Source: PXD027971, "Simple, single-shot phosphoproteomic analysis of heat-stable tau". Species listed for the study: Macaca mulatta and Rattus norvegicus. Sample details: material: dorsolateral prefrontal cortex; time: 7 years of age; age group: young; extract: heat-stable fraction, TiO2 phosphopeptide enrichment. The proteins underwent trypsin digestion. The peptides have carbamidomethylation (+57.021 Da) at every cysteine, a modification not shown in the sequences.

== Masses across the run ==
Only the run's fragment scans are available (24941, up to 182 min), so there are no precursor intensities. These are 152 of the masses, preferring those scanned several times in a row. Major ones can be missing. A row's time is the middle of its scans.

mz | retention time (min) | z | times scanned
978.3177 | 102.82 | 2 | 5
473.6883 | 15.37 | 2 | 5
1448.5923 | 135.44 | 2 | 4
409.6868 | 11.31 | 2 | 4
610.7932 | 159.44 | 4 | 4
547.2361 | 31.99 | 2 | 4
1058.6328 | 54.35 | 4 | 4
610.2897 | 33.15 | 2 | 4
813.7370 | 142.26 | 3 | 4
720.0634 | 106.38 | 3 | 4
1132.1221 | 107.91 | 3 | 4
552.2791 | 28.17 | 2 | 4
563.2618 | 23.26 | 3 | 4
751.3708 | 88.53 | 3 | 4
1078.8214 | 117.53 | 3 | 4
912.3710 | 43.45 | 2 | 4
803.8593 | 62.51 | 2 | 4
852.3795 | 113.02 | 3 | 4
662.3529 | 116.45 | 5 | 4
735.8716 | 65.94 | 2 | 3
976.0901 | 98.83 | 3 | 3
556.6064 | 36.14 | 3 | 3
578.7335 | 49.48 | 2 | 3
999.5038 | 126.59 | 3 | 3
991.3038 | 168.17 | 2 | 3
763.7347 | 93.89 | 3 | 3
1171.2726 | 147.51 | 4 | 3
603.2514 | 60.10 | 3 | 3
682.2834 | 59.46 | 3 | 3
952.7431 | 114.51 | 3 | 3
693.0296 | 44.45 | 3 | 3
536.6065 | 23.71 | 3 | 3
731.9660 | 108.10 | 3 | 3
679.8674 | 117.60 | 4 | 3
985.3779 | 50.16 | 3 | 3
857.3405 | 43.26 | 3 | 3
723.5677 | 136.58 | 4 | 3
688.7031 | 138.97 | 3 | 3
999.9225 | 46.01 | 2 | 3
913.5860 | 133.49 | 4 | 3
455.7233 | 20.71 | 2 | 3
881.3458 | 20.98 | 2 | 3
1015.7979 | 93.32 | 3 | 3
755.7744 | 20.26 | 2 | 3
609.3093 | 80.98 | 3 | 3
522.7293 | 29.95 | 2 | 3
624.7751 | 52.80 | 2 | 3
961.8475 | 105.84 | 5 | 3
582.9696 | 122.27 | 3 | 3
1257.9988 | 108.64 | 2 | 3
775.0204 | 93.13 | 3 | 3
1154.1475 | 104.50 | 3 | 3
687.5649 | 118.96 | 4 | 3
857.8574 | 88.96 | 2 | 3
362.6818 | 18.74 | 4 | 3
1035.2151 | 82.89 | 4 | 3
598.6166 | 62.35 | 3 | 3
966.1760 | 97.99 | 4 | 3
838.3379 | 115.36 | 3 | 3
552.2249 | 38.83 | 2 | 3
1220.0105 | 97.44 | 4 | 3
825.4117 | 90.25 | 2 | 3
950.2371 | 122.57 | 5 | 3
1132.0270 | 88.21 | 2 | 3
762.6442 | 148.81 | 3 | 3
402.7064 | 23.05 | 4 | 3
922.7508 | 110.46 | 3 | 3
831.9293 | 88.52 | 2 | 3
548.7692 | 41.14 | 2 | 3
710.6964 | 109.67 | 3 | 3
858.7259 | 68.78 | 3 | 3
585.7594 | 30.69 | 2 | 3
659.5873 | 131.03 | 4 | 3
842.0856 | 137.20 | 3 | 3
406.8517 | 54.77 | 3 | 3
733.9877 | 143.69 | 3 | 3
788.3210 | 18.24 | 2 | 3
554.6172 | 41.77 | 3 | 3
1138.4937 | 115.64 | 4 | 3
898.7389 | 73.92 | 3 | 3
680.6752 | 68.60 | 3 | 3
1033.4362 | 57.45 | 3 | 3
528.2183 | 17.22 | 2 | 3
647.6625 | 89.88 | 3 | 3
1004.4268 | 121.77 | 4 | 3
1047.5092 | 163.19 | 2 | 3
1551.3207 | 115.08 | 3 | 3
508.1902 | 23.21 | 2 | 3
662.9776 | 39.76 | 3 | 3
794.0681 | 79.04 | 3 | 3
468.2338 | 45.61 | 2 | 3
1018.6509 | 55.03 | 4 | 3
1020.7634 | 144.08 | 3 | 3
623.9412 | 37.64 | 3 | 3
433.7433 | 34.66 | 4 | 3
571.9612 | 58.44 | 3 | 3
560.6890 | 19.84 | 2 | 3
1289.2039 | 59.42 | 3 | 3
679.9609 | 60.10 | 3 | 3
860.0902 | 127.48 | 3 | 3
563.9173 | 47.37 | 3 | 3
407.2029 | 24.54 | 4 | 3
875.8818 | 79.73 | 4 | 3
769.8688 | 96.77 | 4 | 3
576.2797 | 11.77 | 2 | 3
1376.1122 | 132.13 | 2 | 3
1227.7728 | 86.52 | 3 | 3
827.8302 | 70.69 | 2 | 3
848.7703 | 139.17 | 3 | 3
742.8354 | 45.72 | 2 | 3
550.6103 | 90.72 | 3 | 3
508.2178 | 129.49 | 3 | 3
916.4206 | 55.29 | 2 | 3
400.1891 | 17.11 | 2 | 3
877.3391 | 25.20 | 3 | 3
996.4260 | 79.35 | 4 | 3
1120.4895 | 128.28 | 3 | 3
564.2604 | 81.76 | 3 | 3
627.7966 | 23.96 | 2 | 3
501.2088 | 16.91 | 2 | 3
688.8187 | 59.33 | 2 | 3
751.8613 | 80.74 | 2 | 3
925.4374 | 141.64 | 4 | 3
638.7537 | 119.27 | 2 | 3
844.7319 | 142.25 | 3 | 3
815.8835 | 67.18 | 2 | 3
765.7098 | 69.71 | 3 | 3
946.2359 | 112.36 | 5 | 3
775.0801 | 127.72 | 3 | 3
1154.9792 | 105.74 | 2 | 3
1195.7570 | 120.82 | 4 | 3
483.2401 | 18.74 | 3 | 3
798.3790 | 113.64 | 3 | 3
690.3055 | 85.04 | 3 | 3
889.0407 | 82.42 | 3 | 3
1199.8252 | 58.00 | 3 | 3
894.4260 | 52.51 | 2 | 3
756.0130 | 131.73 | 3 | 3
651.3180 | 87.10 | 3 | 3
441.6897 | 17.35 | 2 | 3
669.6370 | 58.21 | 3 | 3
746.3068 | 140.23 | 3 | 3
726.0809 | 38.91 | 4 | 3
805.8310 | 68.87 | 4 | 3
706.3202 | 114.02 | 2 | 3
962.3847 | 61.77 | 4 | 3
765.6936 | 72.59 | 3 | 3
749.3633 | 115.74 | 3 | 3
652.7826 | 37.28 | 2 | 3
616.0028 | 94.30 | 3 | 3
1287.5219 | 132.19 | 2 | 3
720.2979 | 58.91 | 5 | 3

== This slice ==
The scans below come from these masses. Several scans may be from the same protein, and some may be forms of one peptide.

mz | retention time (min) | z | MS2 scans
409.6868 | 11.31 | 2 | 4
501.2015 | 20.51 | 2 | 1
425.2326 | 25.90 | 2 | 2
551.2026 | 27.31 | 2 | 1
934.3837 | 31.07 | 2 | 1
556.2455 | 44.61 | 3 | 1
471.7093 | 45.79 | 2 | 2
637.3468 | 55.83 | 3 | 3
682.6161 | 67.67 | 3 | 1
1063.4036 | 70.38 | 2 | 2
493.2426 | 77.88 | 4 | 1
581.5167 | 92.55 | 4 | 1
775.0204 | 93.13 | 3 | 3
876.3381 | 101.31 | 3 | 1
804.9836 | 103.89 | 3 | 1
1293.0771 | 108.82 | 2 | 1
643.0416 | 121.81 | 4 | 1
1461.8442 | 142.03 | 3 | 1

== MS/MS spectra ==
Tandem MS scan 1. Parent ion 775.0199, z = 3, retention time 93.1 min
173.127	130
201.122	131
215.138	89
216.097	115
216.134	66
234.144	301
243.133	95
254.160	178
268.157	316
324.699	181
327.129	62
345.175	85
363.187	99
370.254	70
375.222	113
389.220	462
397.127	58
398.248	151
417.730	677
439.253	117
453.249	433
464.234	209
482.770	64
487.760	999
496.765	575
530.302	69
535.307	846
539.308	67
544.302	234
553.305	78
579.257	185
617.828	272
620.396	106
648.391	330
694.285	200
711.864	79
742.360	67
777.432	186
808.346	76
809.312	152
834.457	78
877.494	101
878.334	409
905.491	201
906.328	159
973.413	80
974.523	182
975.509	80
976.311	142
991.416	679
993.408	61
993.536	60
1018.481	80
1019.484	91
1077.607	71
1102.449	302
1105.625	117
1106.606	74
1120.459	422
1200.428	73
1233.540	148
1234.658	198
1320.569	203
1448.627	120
What each peak is:
487.760,b9-H2O++
535.307,b4+
991.416,y9-H3PO4+
417.730,b7++
496.765,b9++
389.220,b6++
453.249,b8++
1120.459,y10-H3PO4+
878.334,y8-H3PO4+
648.391,b5+
268.157,b4++
234.144,y2+
617.828,b11++
544.302,b10-H2O++
464.234,y4+
1320.569,y12-H3PO4+
905.491,b8+
694.285,y6+
1234.658,b11+
777.432,b6+
579.257,y5+
324.699,b5++
809.312,y7+
398.248,b3+
1233.540,y11-H3PO4+
976.311,y8+
201.122,int(SL)
173.127,int(SL-CO)
1448.627,y14-H3PO4+
216.097,int(GAS)
620.396,a5+
877.494,a8+
363.187,y3+
243.133,int(IE)
215.138,int(IE-CO)
345.175,y3-H2O+
553.305,b10++
834.457,b7+
1200.428,y10-H2O+
370.254,a3+
742.360,p-H3PO4+++
216.134,y2-H2O+
Candidate: RQLHIEGASLELS[Phospho]DDDTESK
Certainty: 99%
Source protein: Myosin-10 (MYH10, A0A5F7ZJP4)

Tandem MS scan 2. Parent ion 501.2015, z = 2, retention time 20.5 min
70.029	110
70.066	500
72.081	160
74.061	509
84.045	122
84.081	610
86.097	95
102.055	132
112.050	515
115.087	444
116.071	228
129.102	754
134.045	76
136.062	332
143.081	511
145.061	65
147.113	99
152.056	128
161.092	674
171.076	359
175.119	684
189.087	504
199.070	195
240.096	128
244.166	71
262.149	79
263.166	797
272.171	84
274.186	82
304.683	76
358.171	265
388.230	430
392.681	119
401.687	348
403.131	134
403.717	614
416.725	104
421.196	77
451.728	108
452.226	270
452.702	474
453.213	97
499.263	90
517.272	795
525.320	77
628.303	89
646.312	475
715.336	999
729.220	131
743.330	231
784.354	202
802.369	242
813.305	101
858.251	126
What each peak is:
715.336,y6-H3PO4+
517.272,y4+
175.119,y1+
161.092,a2+
74.061,a1+
189.087,b2+
646.312,y5+
388.230,y3+
171.076,b2-H2O+
401.687,y7-H3PO4++
358.171,y6-H3PO4++
802.369,y7-H3PO4+
72.081,immonium V
102.055,immonium E
84.045,immonium E-H2O
499.263,y4-H2O+
628.303,y5-H2O+
274.186,y2+
Candidate: TSS[Phospho]EENVR
Certainty: 99%
Source protein: G protein-coupled receptor 158 (GPR158, F7H1N3)

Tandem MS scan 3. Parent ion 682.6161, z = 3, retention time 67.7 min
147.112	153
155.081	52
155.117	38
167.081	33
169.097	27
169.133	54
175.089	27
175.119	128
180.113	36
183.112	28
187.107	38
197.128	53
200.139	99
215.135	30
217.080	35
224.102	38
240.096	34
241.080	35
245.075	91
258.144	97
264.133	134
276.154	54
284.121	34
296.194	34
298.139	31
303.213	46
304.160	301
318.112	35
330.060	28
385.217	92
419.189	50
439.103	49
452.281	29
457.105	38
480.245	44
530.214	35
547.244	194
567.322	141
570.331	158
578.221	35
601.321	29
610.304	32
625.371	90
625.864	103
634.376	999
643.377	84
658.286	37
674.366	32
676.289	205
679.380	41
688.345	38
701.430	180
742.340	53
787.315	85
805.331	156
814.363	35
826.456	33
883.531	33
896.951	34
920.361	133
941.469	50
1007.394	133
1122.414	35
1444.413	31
What each peak is:
304.160,y2+
676.289,y5+
547.244,y4+
805.331,y6+
920.361,y7+
1007.394,y8+
175.119,y1+
200.139,b2+
787.315,y6-H2O+
419.189,y3+
941.469,b9-H3PO4+
679.380,b7-H3PO4+
658.286,y5-H2O+
1122.414,y9+
530.214,y4-NH3+
578.221,int(PVVS[Phospho]D)
296.194,int(PVV)
183.112,b2-NH3+
Candidate: AKPVVS[Phospho]DFDSDEEQDER
Certainty: 99%
Source protein: SWI/SNF related, matrix associated, actin dependent regulator of chromatin, subfamily a, member 2 (SMARCA2, F7DUE0)

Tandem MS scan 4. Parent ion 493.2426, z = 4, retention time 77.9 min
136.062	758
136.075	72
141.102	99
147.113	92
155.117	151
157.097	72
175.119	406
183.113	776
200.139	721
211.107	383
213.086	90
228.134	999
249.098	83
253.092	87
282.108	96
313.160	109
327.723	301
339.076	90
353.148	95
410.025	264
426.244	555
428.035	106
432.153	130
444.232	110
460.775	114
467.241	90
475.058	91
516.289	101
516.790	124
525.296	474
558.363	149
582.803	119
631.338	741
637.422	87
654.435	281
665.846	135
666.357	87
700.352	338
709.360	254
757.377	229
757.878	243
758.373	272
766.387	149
What each peak is:
228.134,b2+
631.338,y10++
200.139,a2+
525.296,y8++
175.119,y1+
211.107,b2-NH3+
327.723,y5++
654.435,y5+
709.360,y12-H3PO4++
766.387,y13-H3PO4++
665.846,y11-H3PO4++
516.790,y8-H2O++ isotope
582.803,y9++
460.775,y7++
516.289,y8-H2O++
213.086,int(PD)
Candidate: LNINSS[Phospho]PDEHEPLLRR
Certainty: 98%
Source protein: Bone morphogenetic protein receptor type-2 (EGK_04699, G7N8P4)

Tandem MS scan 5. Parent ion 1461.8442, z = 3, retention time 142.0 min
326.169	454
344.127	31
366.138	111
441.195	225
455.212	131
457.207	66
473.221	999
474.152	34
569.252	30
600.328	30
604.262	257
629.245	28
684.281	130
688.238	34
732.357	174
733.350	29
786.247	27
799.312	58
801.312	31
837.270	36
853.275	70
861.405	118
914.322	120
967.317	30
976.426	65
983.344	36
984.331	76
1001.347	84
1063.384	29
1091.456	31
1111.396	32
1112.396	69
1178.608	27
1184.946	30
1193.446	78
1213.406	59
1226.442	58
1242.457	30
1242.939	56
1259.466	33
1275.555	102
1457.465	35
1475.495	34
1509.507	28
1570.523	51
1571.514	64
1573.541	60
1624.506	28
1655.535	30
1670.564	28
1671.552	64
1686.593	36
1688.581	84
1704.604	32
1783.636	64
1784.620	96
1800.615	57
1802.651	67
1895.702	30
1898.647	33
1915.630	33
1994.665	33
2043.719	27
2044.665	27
What each peak is: -
Candidate: unidentified

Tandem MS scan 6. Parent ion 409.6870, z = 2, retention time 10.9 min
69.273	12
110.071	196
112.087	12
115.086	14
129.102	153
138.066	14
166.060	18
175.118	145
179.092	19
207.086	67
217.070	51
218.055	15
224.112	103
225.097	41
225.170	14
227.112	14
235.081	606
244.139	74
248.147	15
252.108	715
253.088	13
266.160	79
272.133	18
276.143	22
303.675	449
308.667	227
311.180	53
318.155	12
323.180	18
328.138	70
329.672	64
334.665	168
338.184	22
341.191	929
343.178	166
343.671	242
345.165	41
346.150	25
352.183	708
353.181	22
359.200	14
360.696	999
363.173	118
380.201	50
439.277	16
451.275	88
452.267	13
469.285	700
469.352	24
What each peak is:
360.696,p-H3PO4++
341.191,y3-H3PO4+
110.071,immonium H
175.118,y1+
363.173,b4-NH3+
380.201,b4+
323.180,b3+
112.087,immonium R-NH3
Candidate: HGKGS[Phospho]PR
Certainty: 90%
Source protein: Potassium voltage-gated channel subfamily V member 2 (Kcnv2, A6I0T3, Rattus norvegicus)

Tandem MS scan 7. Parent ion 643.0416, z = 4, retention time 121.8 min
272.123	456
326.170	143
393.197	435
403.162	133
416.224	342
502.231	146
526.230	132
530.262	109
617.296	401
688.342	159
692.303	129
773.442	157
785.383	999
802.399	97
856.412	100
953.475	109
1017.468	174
What each peak is:
785.383,y8+
272.123,b3+
393.197,y8++
617.296,y6+
416.224,y4+
688.342,y7+
502.231,b5+
326.170,int(PDL)
403.162,b4+
526.230,int(PPMEA)
953.475,y10+
530.262,y5+
856.412,y9+
Candidate: AAEMVPDLPS[Phospho]PPMEAPAPASNPSGR
Certainty: 90%
Source protein: TOM1-like protein 2 isoform 3 (TOM1L2, I0FPF0)

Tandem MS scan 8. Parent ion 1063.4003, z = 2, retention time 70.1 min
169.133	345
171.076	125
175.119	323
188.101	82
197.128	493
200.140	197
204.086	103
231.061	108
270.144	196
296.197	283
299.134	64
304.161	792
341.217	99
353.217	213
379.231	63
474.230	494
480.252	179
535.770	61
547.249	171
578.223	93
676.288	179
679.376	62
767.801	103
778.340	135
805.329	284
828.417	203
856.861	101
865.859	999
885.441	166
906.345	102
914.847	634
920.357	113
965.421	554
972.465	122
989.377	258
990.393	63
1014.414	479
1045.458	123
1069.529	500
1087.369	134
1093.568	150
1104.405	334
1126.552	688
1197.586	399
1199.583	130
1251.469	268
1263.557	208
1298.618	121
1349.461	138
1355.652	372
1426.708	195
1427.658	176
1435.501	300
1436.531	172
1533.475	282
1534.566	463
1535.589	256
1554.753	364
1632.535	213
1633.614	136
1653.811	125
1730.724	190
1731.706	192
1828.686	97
Compared with scan 3, this peptide measures about 79.96 Da heavier. Recurring here: that scan's b2+, y1+, y2+, y4+, y5+, y6+ and y7+. Shifted by that mass: scan 3's y8+ to 1087.369.
What each peak is:
304.161,y2+
914.847,y15-H3PO4++
1014.414,p-H3PO4++
1104.405,y9-H3PO4+
175.119,y1+
805.329,y6+
296.197,int(PVV)
1251.469,y10-H3PO4+
989.377,y8-H3PO4+
200.140,b2+
676.288,y5+
547.249,y4+
1349.461,y10+
1087.369,y8+
920.357,y7+
1828.686,y15-H3PO4+
578.223,int(PVVS[Phospho]D)
379.231,b4-NH3+
679.376,b7-H3PO4+
Candidate: AKPVVS[Phospho]DFDS[Phospho]DEEQDER
Certainty: 99%
Source protein: SWI/SNF related, matrix associated, actin dependent regulator of chromatin, subfamily a, member 2 (SMARCA2, F7DUE0)

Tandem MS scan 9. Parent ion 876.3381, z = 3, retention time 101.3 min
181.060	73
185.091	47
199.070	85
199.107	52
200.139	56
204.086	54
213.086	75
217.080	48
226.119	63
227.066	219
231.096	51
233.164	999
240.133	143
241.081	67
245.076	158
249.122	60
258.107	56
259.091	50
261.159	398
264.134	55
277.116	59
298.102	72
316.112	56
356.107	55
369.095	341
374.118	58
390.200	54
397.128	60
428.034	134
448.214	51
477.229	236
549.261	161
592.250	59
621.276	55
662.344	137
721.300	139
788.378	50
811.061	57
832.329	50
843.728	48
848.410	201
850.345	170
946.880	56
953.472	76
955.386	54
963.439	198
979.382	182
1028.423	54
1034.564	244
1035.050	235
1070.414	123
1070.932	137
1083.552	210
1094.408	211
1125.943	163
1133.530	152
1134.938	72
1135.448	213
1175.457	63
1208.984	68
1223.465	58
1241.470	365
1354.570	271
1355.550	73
What each peak is:
233.164,a2+
261.159,b2+
1241.470,y10+
1354.570,y11+
477.229,y4+
227.066,int(ED-H2O)
1094.408,y9+
979.382,y8+
850.345,y7+
245.076,int(ED)
721.300,y6+
1070.414,b18-H3PO4++
1134.938,y19-H3PO4++
241.081,int(EE-H2O)
249.122,int(FE-CO)
277.116,int(FE)
592.250,y5+
1223.465,y10-H2O+
374.118,int(DEE)
946.880,y15++
356.107,int(DEE-H2O)
955.386,y16-H3PO4++
390.200,b3+
231.096,int(EE-CO)
832.329,y7-H2O+
259.091,int(EE)
217.080,int(ED-CO)
Candidate: LFEDDDS[Phospho]NEKLFDEEEDSNEK
Certainty: 90%
Source protein: 17S U2 SnRNP complex component HTATSF1 (EGK_20983, A0A8J8XPK0)

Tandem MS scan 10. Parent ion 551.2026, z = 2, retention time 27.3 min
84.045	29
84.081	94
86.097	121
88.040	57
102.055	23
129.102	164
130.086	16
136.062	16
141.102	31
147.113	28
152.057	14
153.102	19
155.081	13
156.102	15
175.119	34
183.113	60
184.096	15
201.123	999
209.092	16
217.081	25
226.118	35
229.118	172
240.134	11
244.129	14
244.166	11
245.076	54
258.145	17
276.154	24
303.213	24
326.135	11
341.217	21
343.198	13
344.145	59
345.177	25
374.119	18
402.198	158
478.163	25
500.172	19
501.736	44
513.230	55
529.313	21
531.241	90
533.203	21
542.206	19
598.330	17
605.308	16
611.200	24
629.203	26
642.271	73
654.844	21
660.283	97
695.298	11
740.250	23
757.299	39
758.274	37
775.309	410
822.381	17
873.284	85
What each peak is:
201.123,a2+
775.309,y7-H3PO4+
229.118,b2+
129.102,y1-H2O+
402.198,y4-H3PO4+
86.097,immonium L/I
660.283,y6-H3PO4+
84.081,immonium K-NH3
531.241,y5-H3PO4+
873.284,y7+
344.145,b3+
88.040,a1+
245.076,int(DE)
84.045,immonium E-H2O
147.113,y1+
345.177,y3-H3PO4+
217.081,int(DE-CO)
611.200,y5-H2O+
276.154,y2+
740.250,y6-H2O+
102.055,immonium E
500.172,y4+
374.119,int(DEE)
258.145,y2-H2O+
130.086,y1-NH3+
326.135,b3-H2O+
Candidate: DLDEEGS[Phospho]EK
Certainty: 99%
Source protein: 17S U2 SnRNP complex component HTATSF1 (EGK_20983, A0A8J8XPK0)

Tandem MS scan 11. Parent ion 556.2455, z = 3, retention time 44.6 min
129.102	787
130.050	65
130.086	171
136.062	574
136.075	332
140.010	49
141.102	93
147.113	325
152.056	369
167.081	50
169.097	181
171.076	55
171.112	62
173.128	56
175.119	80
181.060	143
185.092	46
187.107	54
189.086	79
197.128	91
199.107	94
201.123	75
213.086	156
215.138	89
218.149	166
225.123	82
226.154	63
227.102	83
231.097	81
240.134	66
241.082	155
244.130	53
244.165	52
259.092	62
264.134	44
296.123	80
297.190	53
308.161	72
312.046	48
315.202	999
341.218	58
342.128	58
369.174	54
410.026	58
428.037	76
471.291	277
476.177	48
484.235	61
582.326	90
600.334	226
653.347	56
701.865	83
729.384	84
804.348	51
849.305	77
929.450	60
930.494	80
What each peak is:
315.202,y3+
129.102,y1-H2O+
147.113,y1+
471.291,y5+
600.334,y6+
130.086,y1-NH3+
218.149,y2+
582.326,y6-H2O+
189.086,a2+
849.305,b7-H2O+
201.123,y2-NH3+
484.235,int(PEKE)
929.450,y9+
297.190,y3-H2O+
Candidate: ESS[Phospho]PEKEAEEGVPAK
Certainty: 80%
Alternative assignments: ES[Phospho]SPEKEAEEGVPAK 20%
The peaks do not settle the modification site.
Source protein: 17S U2 SnRNP complex component HTATSF1 (EGK_20983, A0A8J8XPK0)

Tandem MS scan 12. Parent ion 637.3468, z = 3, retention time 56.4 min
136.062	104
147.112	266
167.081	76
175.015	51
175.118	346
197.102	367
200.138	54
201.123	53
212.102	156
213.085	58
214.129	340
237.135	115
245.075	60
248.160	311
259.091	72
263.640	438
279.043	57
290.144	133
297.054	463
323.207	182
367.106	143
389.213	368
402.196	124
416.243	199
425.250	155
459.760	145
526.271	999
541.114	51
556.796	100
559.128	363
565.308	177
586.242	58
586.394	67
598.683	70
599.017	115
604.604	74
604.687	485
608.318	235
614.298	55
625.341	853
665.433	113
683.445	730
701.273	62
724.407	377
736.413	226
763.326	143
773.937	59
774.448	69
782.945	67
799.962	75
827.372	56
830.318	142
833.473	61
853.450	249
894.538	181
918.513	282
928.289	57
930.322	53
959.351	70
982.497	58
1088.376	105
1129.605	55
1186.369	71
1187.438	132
What each peak is:
683.445,y6+
604.687,p-H3PO4+++
197.102,b2-NH3+
214.129,b2+
248.160,y2+
918.513,b9-H3PO4+
147.112,y1+
608.318,b6+
736.413,b7+
416.243,b8-H2O++
323.207,int(PPK)
894.538,y8+
565.308,b11-H3PO4++
425.250,b8++
459.760,b9-H3PO4++
665.433,y6-H2O+
799.962,y15-H3PO4++
586.394,y5+
782.945,b15-H3PO4++
833.473,b16-H3PO4++
1129.605,b11-H3PO4+
614.298,b11++
Candidate: GRPPAEKLS[Phospho]PNPPKLTK
Certainty: 99%
Source protein: SWI/SNF related, matrix associated, actin dependent regulator of chromatin, subfamily a, member 2 (SMARCA2, F7DUE0)

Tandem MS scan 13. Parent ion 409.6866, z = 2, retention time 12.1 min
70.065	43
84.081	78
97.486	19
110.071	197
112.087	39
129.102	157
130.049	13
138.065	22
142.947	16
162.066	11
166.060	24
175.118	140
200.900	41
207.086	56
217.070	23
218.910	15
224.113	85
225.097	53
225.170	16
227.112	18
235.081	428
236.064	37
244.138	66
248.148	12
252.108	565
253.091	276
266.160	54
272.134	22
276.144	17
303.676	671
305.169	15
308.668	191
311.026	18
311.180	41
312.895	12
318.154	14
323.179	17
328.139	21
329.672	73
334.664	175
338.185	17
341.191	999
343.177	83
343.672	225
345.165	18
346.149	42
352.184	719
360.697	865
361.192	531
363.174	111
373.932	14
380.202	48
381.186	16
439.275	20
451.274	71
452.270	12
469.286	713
Same precursor as scan 6. The peaks in common include scan 6's b3+, b4+ and y1+.
What each peak is:
341.191,y3-H3PO4+
360.697,p-H3PO4++
110.071,immonium H
175.118,y1+
363.174,b4-NH3+
84.081,immonium K-NH3
380.202,b4+
70.065,immonium P
112.087,immonium R-NH3
323.179,b3+
305.169,b3-H2O+
Candidate: HGKGS[Phospho]PR
Certainty: 75%
Source protein: Potassium voltage-gated channel subfamily V member 2 (Kcnv2, A6I0T3, Rattus norvegicus), if the peptide is right

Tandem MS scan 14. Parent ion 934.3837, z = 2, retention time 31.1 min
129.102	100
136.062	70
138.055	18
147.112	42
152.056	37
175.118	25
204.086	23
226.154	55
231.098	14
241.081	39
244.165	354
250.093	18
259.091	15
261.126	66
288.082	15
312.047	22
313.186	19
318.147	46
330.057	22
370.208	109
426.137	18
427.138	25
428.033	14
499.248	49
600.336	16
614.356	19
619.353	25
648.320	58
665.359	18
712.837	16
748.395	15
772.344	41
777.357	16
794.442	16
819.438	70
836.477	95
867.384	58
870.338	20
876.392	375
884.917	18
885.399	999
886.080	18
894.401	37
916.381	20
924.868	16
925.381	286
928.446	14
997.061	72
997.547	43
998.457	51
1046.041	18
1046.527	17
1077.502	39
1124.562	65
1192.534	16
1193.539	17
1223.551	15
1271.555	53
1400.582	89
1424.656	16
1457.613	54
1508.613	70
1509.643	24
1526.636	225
What each peak is:
885.399,p-H3PO4++
244.165,y2+
925.381,p-H2O++
1526.636,b15-H3PO4+
370.208,y4-H3PO4+
129.102,y1-H2O+
1400.582,b13+
1124.562,y11-H3PO4+
648.320,y13-H3PO4++
226.154,y2-H2O+
1457.613,b14+
1271.555,b12+
998.457,b9+
499.248,y5-H3PO4+
147.112,y1+
772.344,y8-H3PO4+
241.081,int(EE-H2O)
870.338,y8+
313.186,y3-H3PO4+
777.357,y15-H3PO4++
712.837,y14-H3PO4++
1424.656,y14-H3PO4+
259.091,int(EE)
231.098,int(EE-CO)
928.446,y9-H3PO4+
Candidate: ESEEGNPVRGSEEGS[Phospho]PK
Certainty: 90%
Source protein: 17S U2 SnRNP complex component HTATSF1 (EGK_20983, A0A8J8XPK0)

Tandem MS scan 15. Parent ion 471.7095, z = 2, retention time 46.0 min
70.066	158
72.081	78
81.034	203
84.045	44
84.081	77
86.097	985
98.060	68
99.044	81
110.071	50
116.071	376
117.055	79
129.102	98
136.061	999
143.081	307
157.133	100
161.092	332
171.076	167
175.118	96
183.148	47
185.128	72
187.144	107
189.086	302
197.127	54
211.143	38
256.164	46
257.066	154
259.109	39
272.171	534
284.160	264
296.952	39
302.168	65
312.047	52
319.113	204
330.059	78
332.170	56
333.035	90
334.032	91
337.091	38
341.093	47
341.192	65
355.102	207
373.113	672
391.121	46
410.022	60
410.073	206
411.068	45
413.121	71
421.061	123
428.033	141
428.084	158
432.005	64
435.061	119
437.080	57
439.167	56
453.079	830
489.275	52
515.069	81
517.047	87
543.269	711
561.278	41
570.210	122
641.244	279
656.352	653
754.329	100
What each peak is:
86.097,immonium L/I
543.269,y5-H3PO4+
656.352,y6-H3PO4+
272.171,y2+
161.092,a2+
189.086,b2+
641.244,y5+
284.160,b3-H2O+
171.076,b2-H2O+
70.066,immonium P
570.210,y4+
157.133,int(LA-CO)
754.329,y6+
175.118,y1+
185.128,int(LA)
341.192,y3-H3PO4+
302.168,b3+
439.167,y3+
Candidate: STLAMS[Phospho]PR
Certainty: 99%
Source protein: Protein phosphatase 1 regulatory subunit 1A (EGK_03740, A0A8J8XGA7)

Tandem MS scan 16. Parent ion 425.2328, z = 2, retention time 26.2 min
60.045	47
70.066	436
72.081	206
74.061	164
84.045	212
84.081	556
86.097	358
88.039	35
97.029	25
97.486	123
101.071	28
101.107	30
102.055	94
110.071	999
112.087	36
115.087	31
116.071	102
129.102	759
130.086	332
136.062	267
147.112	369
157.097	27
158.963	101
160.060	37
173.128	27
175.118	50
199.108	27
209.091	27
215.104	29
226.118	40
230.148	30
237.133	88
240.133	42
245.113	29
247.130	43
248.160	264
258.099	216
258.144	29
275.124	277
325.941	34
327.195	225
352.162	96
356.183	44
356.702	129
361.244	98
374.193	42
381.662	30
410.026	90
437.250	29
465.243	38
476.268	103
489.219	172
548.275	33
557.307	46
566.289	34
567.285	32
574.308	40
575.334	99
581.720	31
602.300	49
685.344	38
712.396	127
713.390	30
What each peak is:
110.071,immonium H
129.102,y1-H2O+
84.081,immonium K-NH3
147.112,y1+
86.097,immonium L/I
130.086,y1-NH3+
275.124,b2+
248.160,y2+
72.081,immonium V
489.219,b4+
74.061,immonium T
356.702,y6++
712.396,y6+
476.268,y4+
575.334,y5+
361.244,y3+
352.162,int(HVD)
237.133,int(HV)
602.300,b5+
356.183,b3-H2O+
247.130,a2+
374.193,b3+
574.308,a5+
465.243,int(HVDI)
685.344,b6-H2O+
88.039,immonium D
230.148,y2-H2O+
101.107,immonium K
245.113,b4++
215.104,int(VD)
Candidate: HHVDITK
Certainty: 99%
Source protein: Thymocyte selection associated (THEMIS, F7FZ66)

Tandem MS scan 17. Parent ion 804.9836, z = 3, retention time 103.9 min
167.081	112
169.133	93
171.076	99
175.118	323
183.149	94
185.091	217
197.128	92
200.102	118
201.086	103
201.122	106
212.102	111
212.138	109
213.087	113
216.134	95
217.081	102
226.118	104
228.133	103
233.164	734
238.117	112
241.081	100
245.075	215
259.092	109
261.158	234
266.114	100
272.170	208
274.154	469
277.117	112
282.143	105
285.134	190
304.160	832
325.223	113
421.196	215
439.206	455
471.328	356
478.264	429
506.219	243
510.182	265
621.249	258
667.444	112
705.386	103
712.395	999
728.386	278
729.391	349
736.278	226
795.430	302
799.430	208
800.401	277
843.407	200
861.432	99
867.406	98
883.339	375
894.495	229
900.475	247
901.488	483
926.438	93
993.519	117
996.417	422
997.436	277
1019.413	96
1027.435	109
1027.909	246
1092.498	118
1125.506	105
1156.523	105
What each peak is:
304.160,y2+
233.164,a2+
996.417,y8+
883.339,y7+
175.118,y1+
621.249,y5+
506.219,y4+
261.158,b2+
736.278,y6+
Candidate: LFDEEEDS[Phospho]NEKLFDDSDER picked at isotope +1
Certainty: 55%
Alternative assignments: LFDEEEDS[Phospho]N[Deamidated]EKLFDDSDER 35%
Deamidation and a 13C precursor both add about 1 Da.
Source protein: 17S U2 SnRNP complex component HTATSF1 (EGK_20983, A0A8J8XPK0)

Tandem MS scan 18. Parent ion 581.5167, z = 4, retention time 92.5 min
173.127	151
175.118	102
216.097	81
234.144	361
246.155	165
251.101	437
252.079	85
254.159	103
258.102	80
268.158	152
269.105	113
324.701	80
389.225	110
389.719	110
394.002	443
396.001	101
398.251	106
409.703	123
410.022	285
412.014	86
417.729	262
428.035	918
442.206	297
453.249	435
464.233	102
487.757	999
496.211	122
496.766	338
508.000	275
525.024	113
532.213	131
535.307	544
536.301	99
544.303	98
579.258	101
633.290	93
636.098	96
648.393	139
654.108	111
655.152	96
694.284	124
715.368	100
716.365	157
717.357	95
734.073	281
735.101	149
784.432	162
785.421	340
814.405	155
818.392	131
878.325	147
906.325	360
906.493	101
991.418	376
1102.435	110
The same neutral mass as scan 1, at another charge. The peaks in common include that scan's b6++, b7++, b8++, b9++, y2+, y4+, y5+ and y6+.
What each peak is:
487.757,b9-H2O++
535.307,b4+
453.249,b8++
991.418,y9-H3PO4+
234.144,y2+
496.766,b9++
417.729,b7++
268.158,b4++
878.325,y8-H3PO4+
648.393,b5+
694.284,y6+
496.211,y9-H3PO4++
389.225,b6++
398.251,b3+
464.233,y4+
579.258,y5+
544.303,b10-H2O++
216.097,int(GAS)
324.701,b5++
Candidate: RQLHIEGASLELS[Phospho]DDDTESK
Certainty: 95%
Source protein: Myosin-10 (MYH10, A0A5F7ZJP4)

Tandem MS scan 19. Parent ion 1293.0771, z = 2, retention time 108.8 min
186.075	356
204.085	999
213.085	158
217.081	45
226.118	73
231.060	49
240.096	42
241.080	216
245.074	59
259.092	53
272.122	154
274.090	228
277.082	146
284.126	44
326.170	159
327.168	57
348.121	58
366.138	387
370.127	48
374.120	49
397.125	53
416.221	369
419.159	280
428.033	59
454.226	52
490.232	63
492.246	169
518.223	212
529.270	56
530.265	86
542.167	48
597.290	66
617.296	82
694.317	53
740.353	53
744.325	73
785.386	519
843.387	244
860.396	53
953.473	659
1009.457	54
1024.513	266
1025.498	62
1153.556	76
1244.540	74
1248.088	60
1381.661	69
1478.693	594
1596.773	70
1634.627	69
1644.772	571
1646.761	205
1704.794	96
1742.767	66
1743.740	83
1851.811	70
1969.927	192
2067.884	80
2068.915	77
Against scan 7, this peptide measures about 16.00 Da heavier. The peaks in common include that scan's b3+, y4+, y5+, y6+, y8+ and y10+. Moved by the same mass: scan 7's b4+ to 419.159, b5+ to 518.223.
What each peak is:
953.473,y10+
1478.693,y15+
1644.772,y17-H3PO4+
785.386,y8+
416.221,y4+
419.159,b4+
1024.513,y11+
843.387,b8+
518.223,b5+
1969.927,y20-H3PO4+
326.170,int(PDL)
213.085,int(PD)
272.122,b3+
277.082,int(EM[Oxidation])
530.265,y5+
617.296,y6+
2067.884,y20+
1153.556,y12+
1381.661,y14+
1742.767,y17+
490.232,a5+
348.121,int(AEM[Oxidation])
1009.457,b10-H3PO4+
454.226,b5-CH4SO+
Candidate: AAEM[Oxidation]VPDLPS[Phospho]PPMEAPAPASNPSGR
Certainty: 99%
Source protein: TOM1-like protein 2 isoform 3 (TOM1L2, I0FPF0)

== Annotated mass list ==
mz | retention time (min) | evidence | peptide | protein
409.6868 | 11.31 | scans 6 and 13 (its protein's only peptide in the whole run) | HGKGS[Phospho]PR | Kcnv2 (rests on one peptide)
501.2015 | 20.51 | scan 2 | TSS[Phospho]EENVR | GPR158
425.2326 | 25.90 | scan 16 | HHVDITK | THEMIS
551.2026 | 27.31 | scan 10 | DLDEEGS[Phospho]EK | 17S U2 SnRNP complex component HTATSF1 (A0A8J8XPK0)
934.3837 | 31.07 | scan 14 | ESEEGNPVRGSEEGS[Phospho]PK | 17S U2 SnRNP complex component HTATSF1 (A0A8J8XPK0)
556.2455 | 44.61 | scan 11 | ESS[Phospho]PEKEAEEGVPAK (site uncertain) | 17S U2 SnRNP complex component HTATSF1 (A0A8J8XPK0)
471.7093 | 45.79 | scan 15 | STLAMS[Phospho]PR | Protein phosphatase 1 regulatory subunit 1A (A0A8J8XGA7)
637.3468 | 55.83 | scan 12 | GRPPAEKLS[Phospho]PNPPKLTK | SMARCA2
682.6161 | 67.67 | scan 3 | AKPVVS[Phospho]DFDSDEEQDER | SMARCA2
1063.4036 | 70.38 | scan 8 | AKPVVS[Phospho]DFDS[Phospho]DEEQDER | SMARCA2
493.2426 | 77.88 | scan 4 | LNINSS[Phospho]PDEHEPLLRR | Bone morphogenetic protein receptor type-2 (G7N8P4)
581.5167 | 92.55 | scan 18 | RQLHIEGASLELS[Phospho]DDDTESK | MYH10
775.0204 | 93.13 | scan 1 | RQLHIEGASLELS[Phospho]DDDTESK | MYH10
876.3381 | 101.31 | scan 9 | LFEDDDS[Phospho]NEKLFDEEEDSNEK | 17S U2 SnRNP complex component HTATSF1 (A0A8J8XPK0)
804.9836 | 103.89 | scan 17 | LFDEEEDS[Phospho]NEKLFDDSDER picked at isotope +1 (uncertain) | 17S U2 SnRNP complex component HTATSF1 (A0A8J8XPK0)
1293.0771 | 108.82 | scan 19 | AAEM[Oxidation]VPDLPS[Phospho]PPMEAPAPASNPSGR | TOM1L2
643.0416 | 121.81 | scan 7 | AAEMVPDLPS[Phospho]PPMEAPAPASNPSGR | TOM1L2
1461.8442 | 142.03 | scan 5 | unknown | -

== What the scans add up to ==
- Scans 3, 8 and 12: 2 peptides of SWI/SNF related, matrix associated, actin dependent regulator of chromatin, subfamily a, member 2 (SMARCA2, F7DUE0). These scans cover residues 1365-1381 and 1559-1575 of its 1586 residues.
- Scans 9, 10, 11, 14 and 17: 5 peptides of 17S U2 SnRNP complex component HTATSF1 (EGK_20983, A0A8J8XPK0). These scans cover residues 451-465, 484-500, 573-581 and 696-724 of its 754 residues.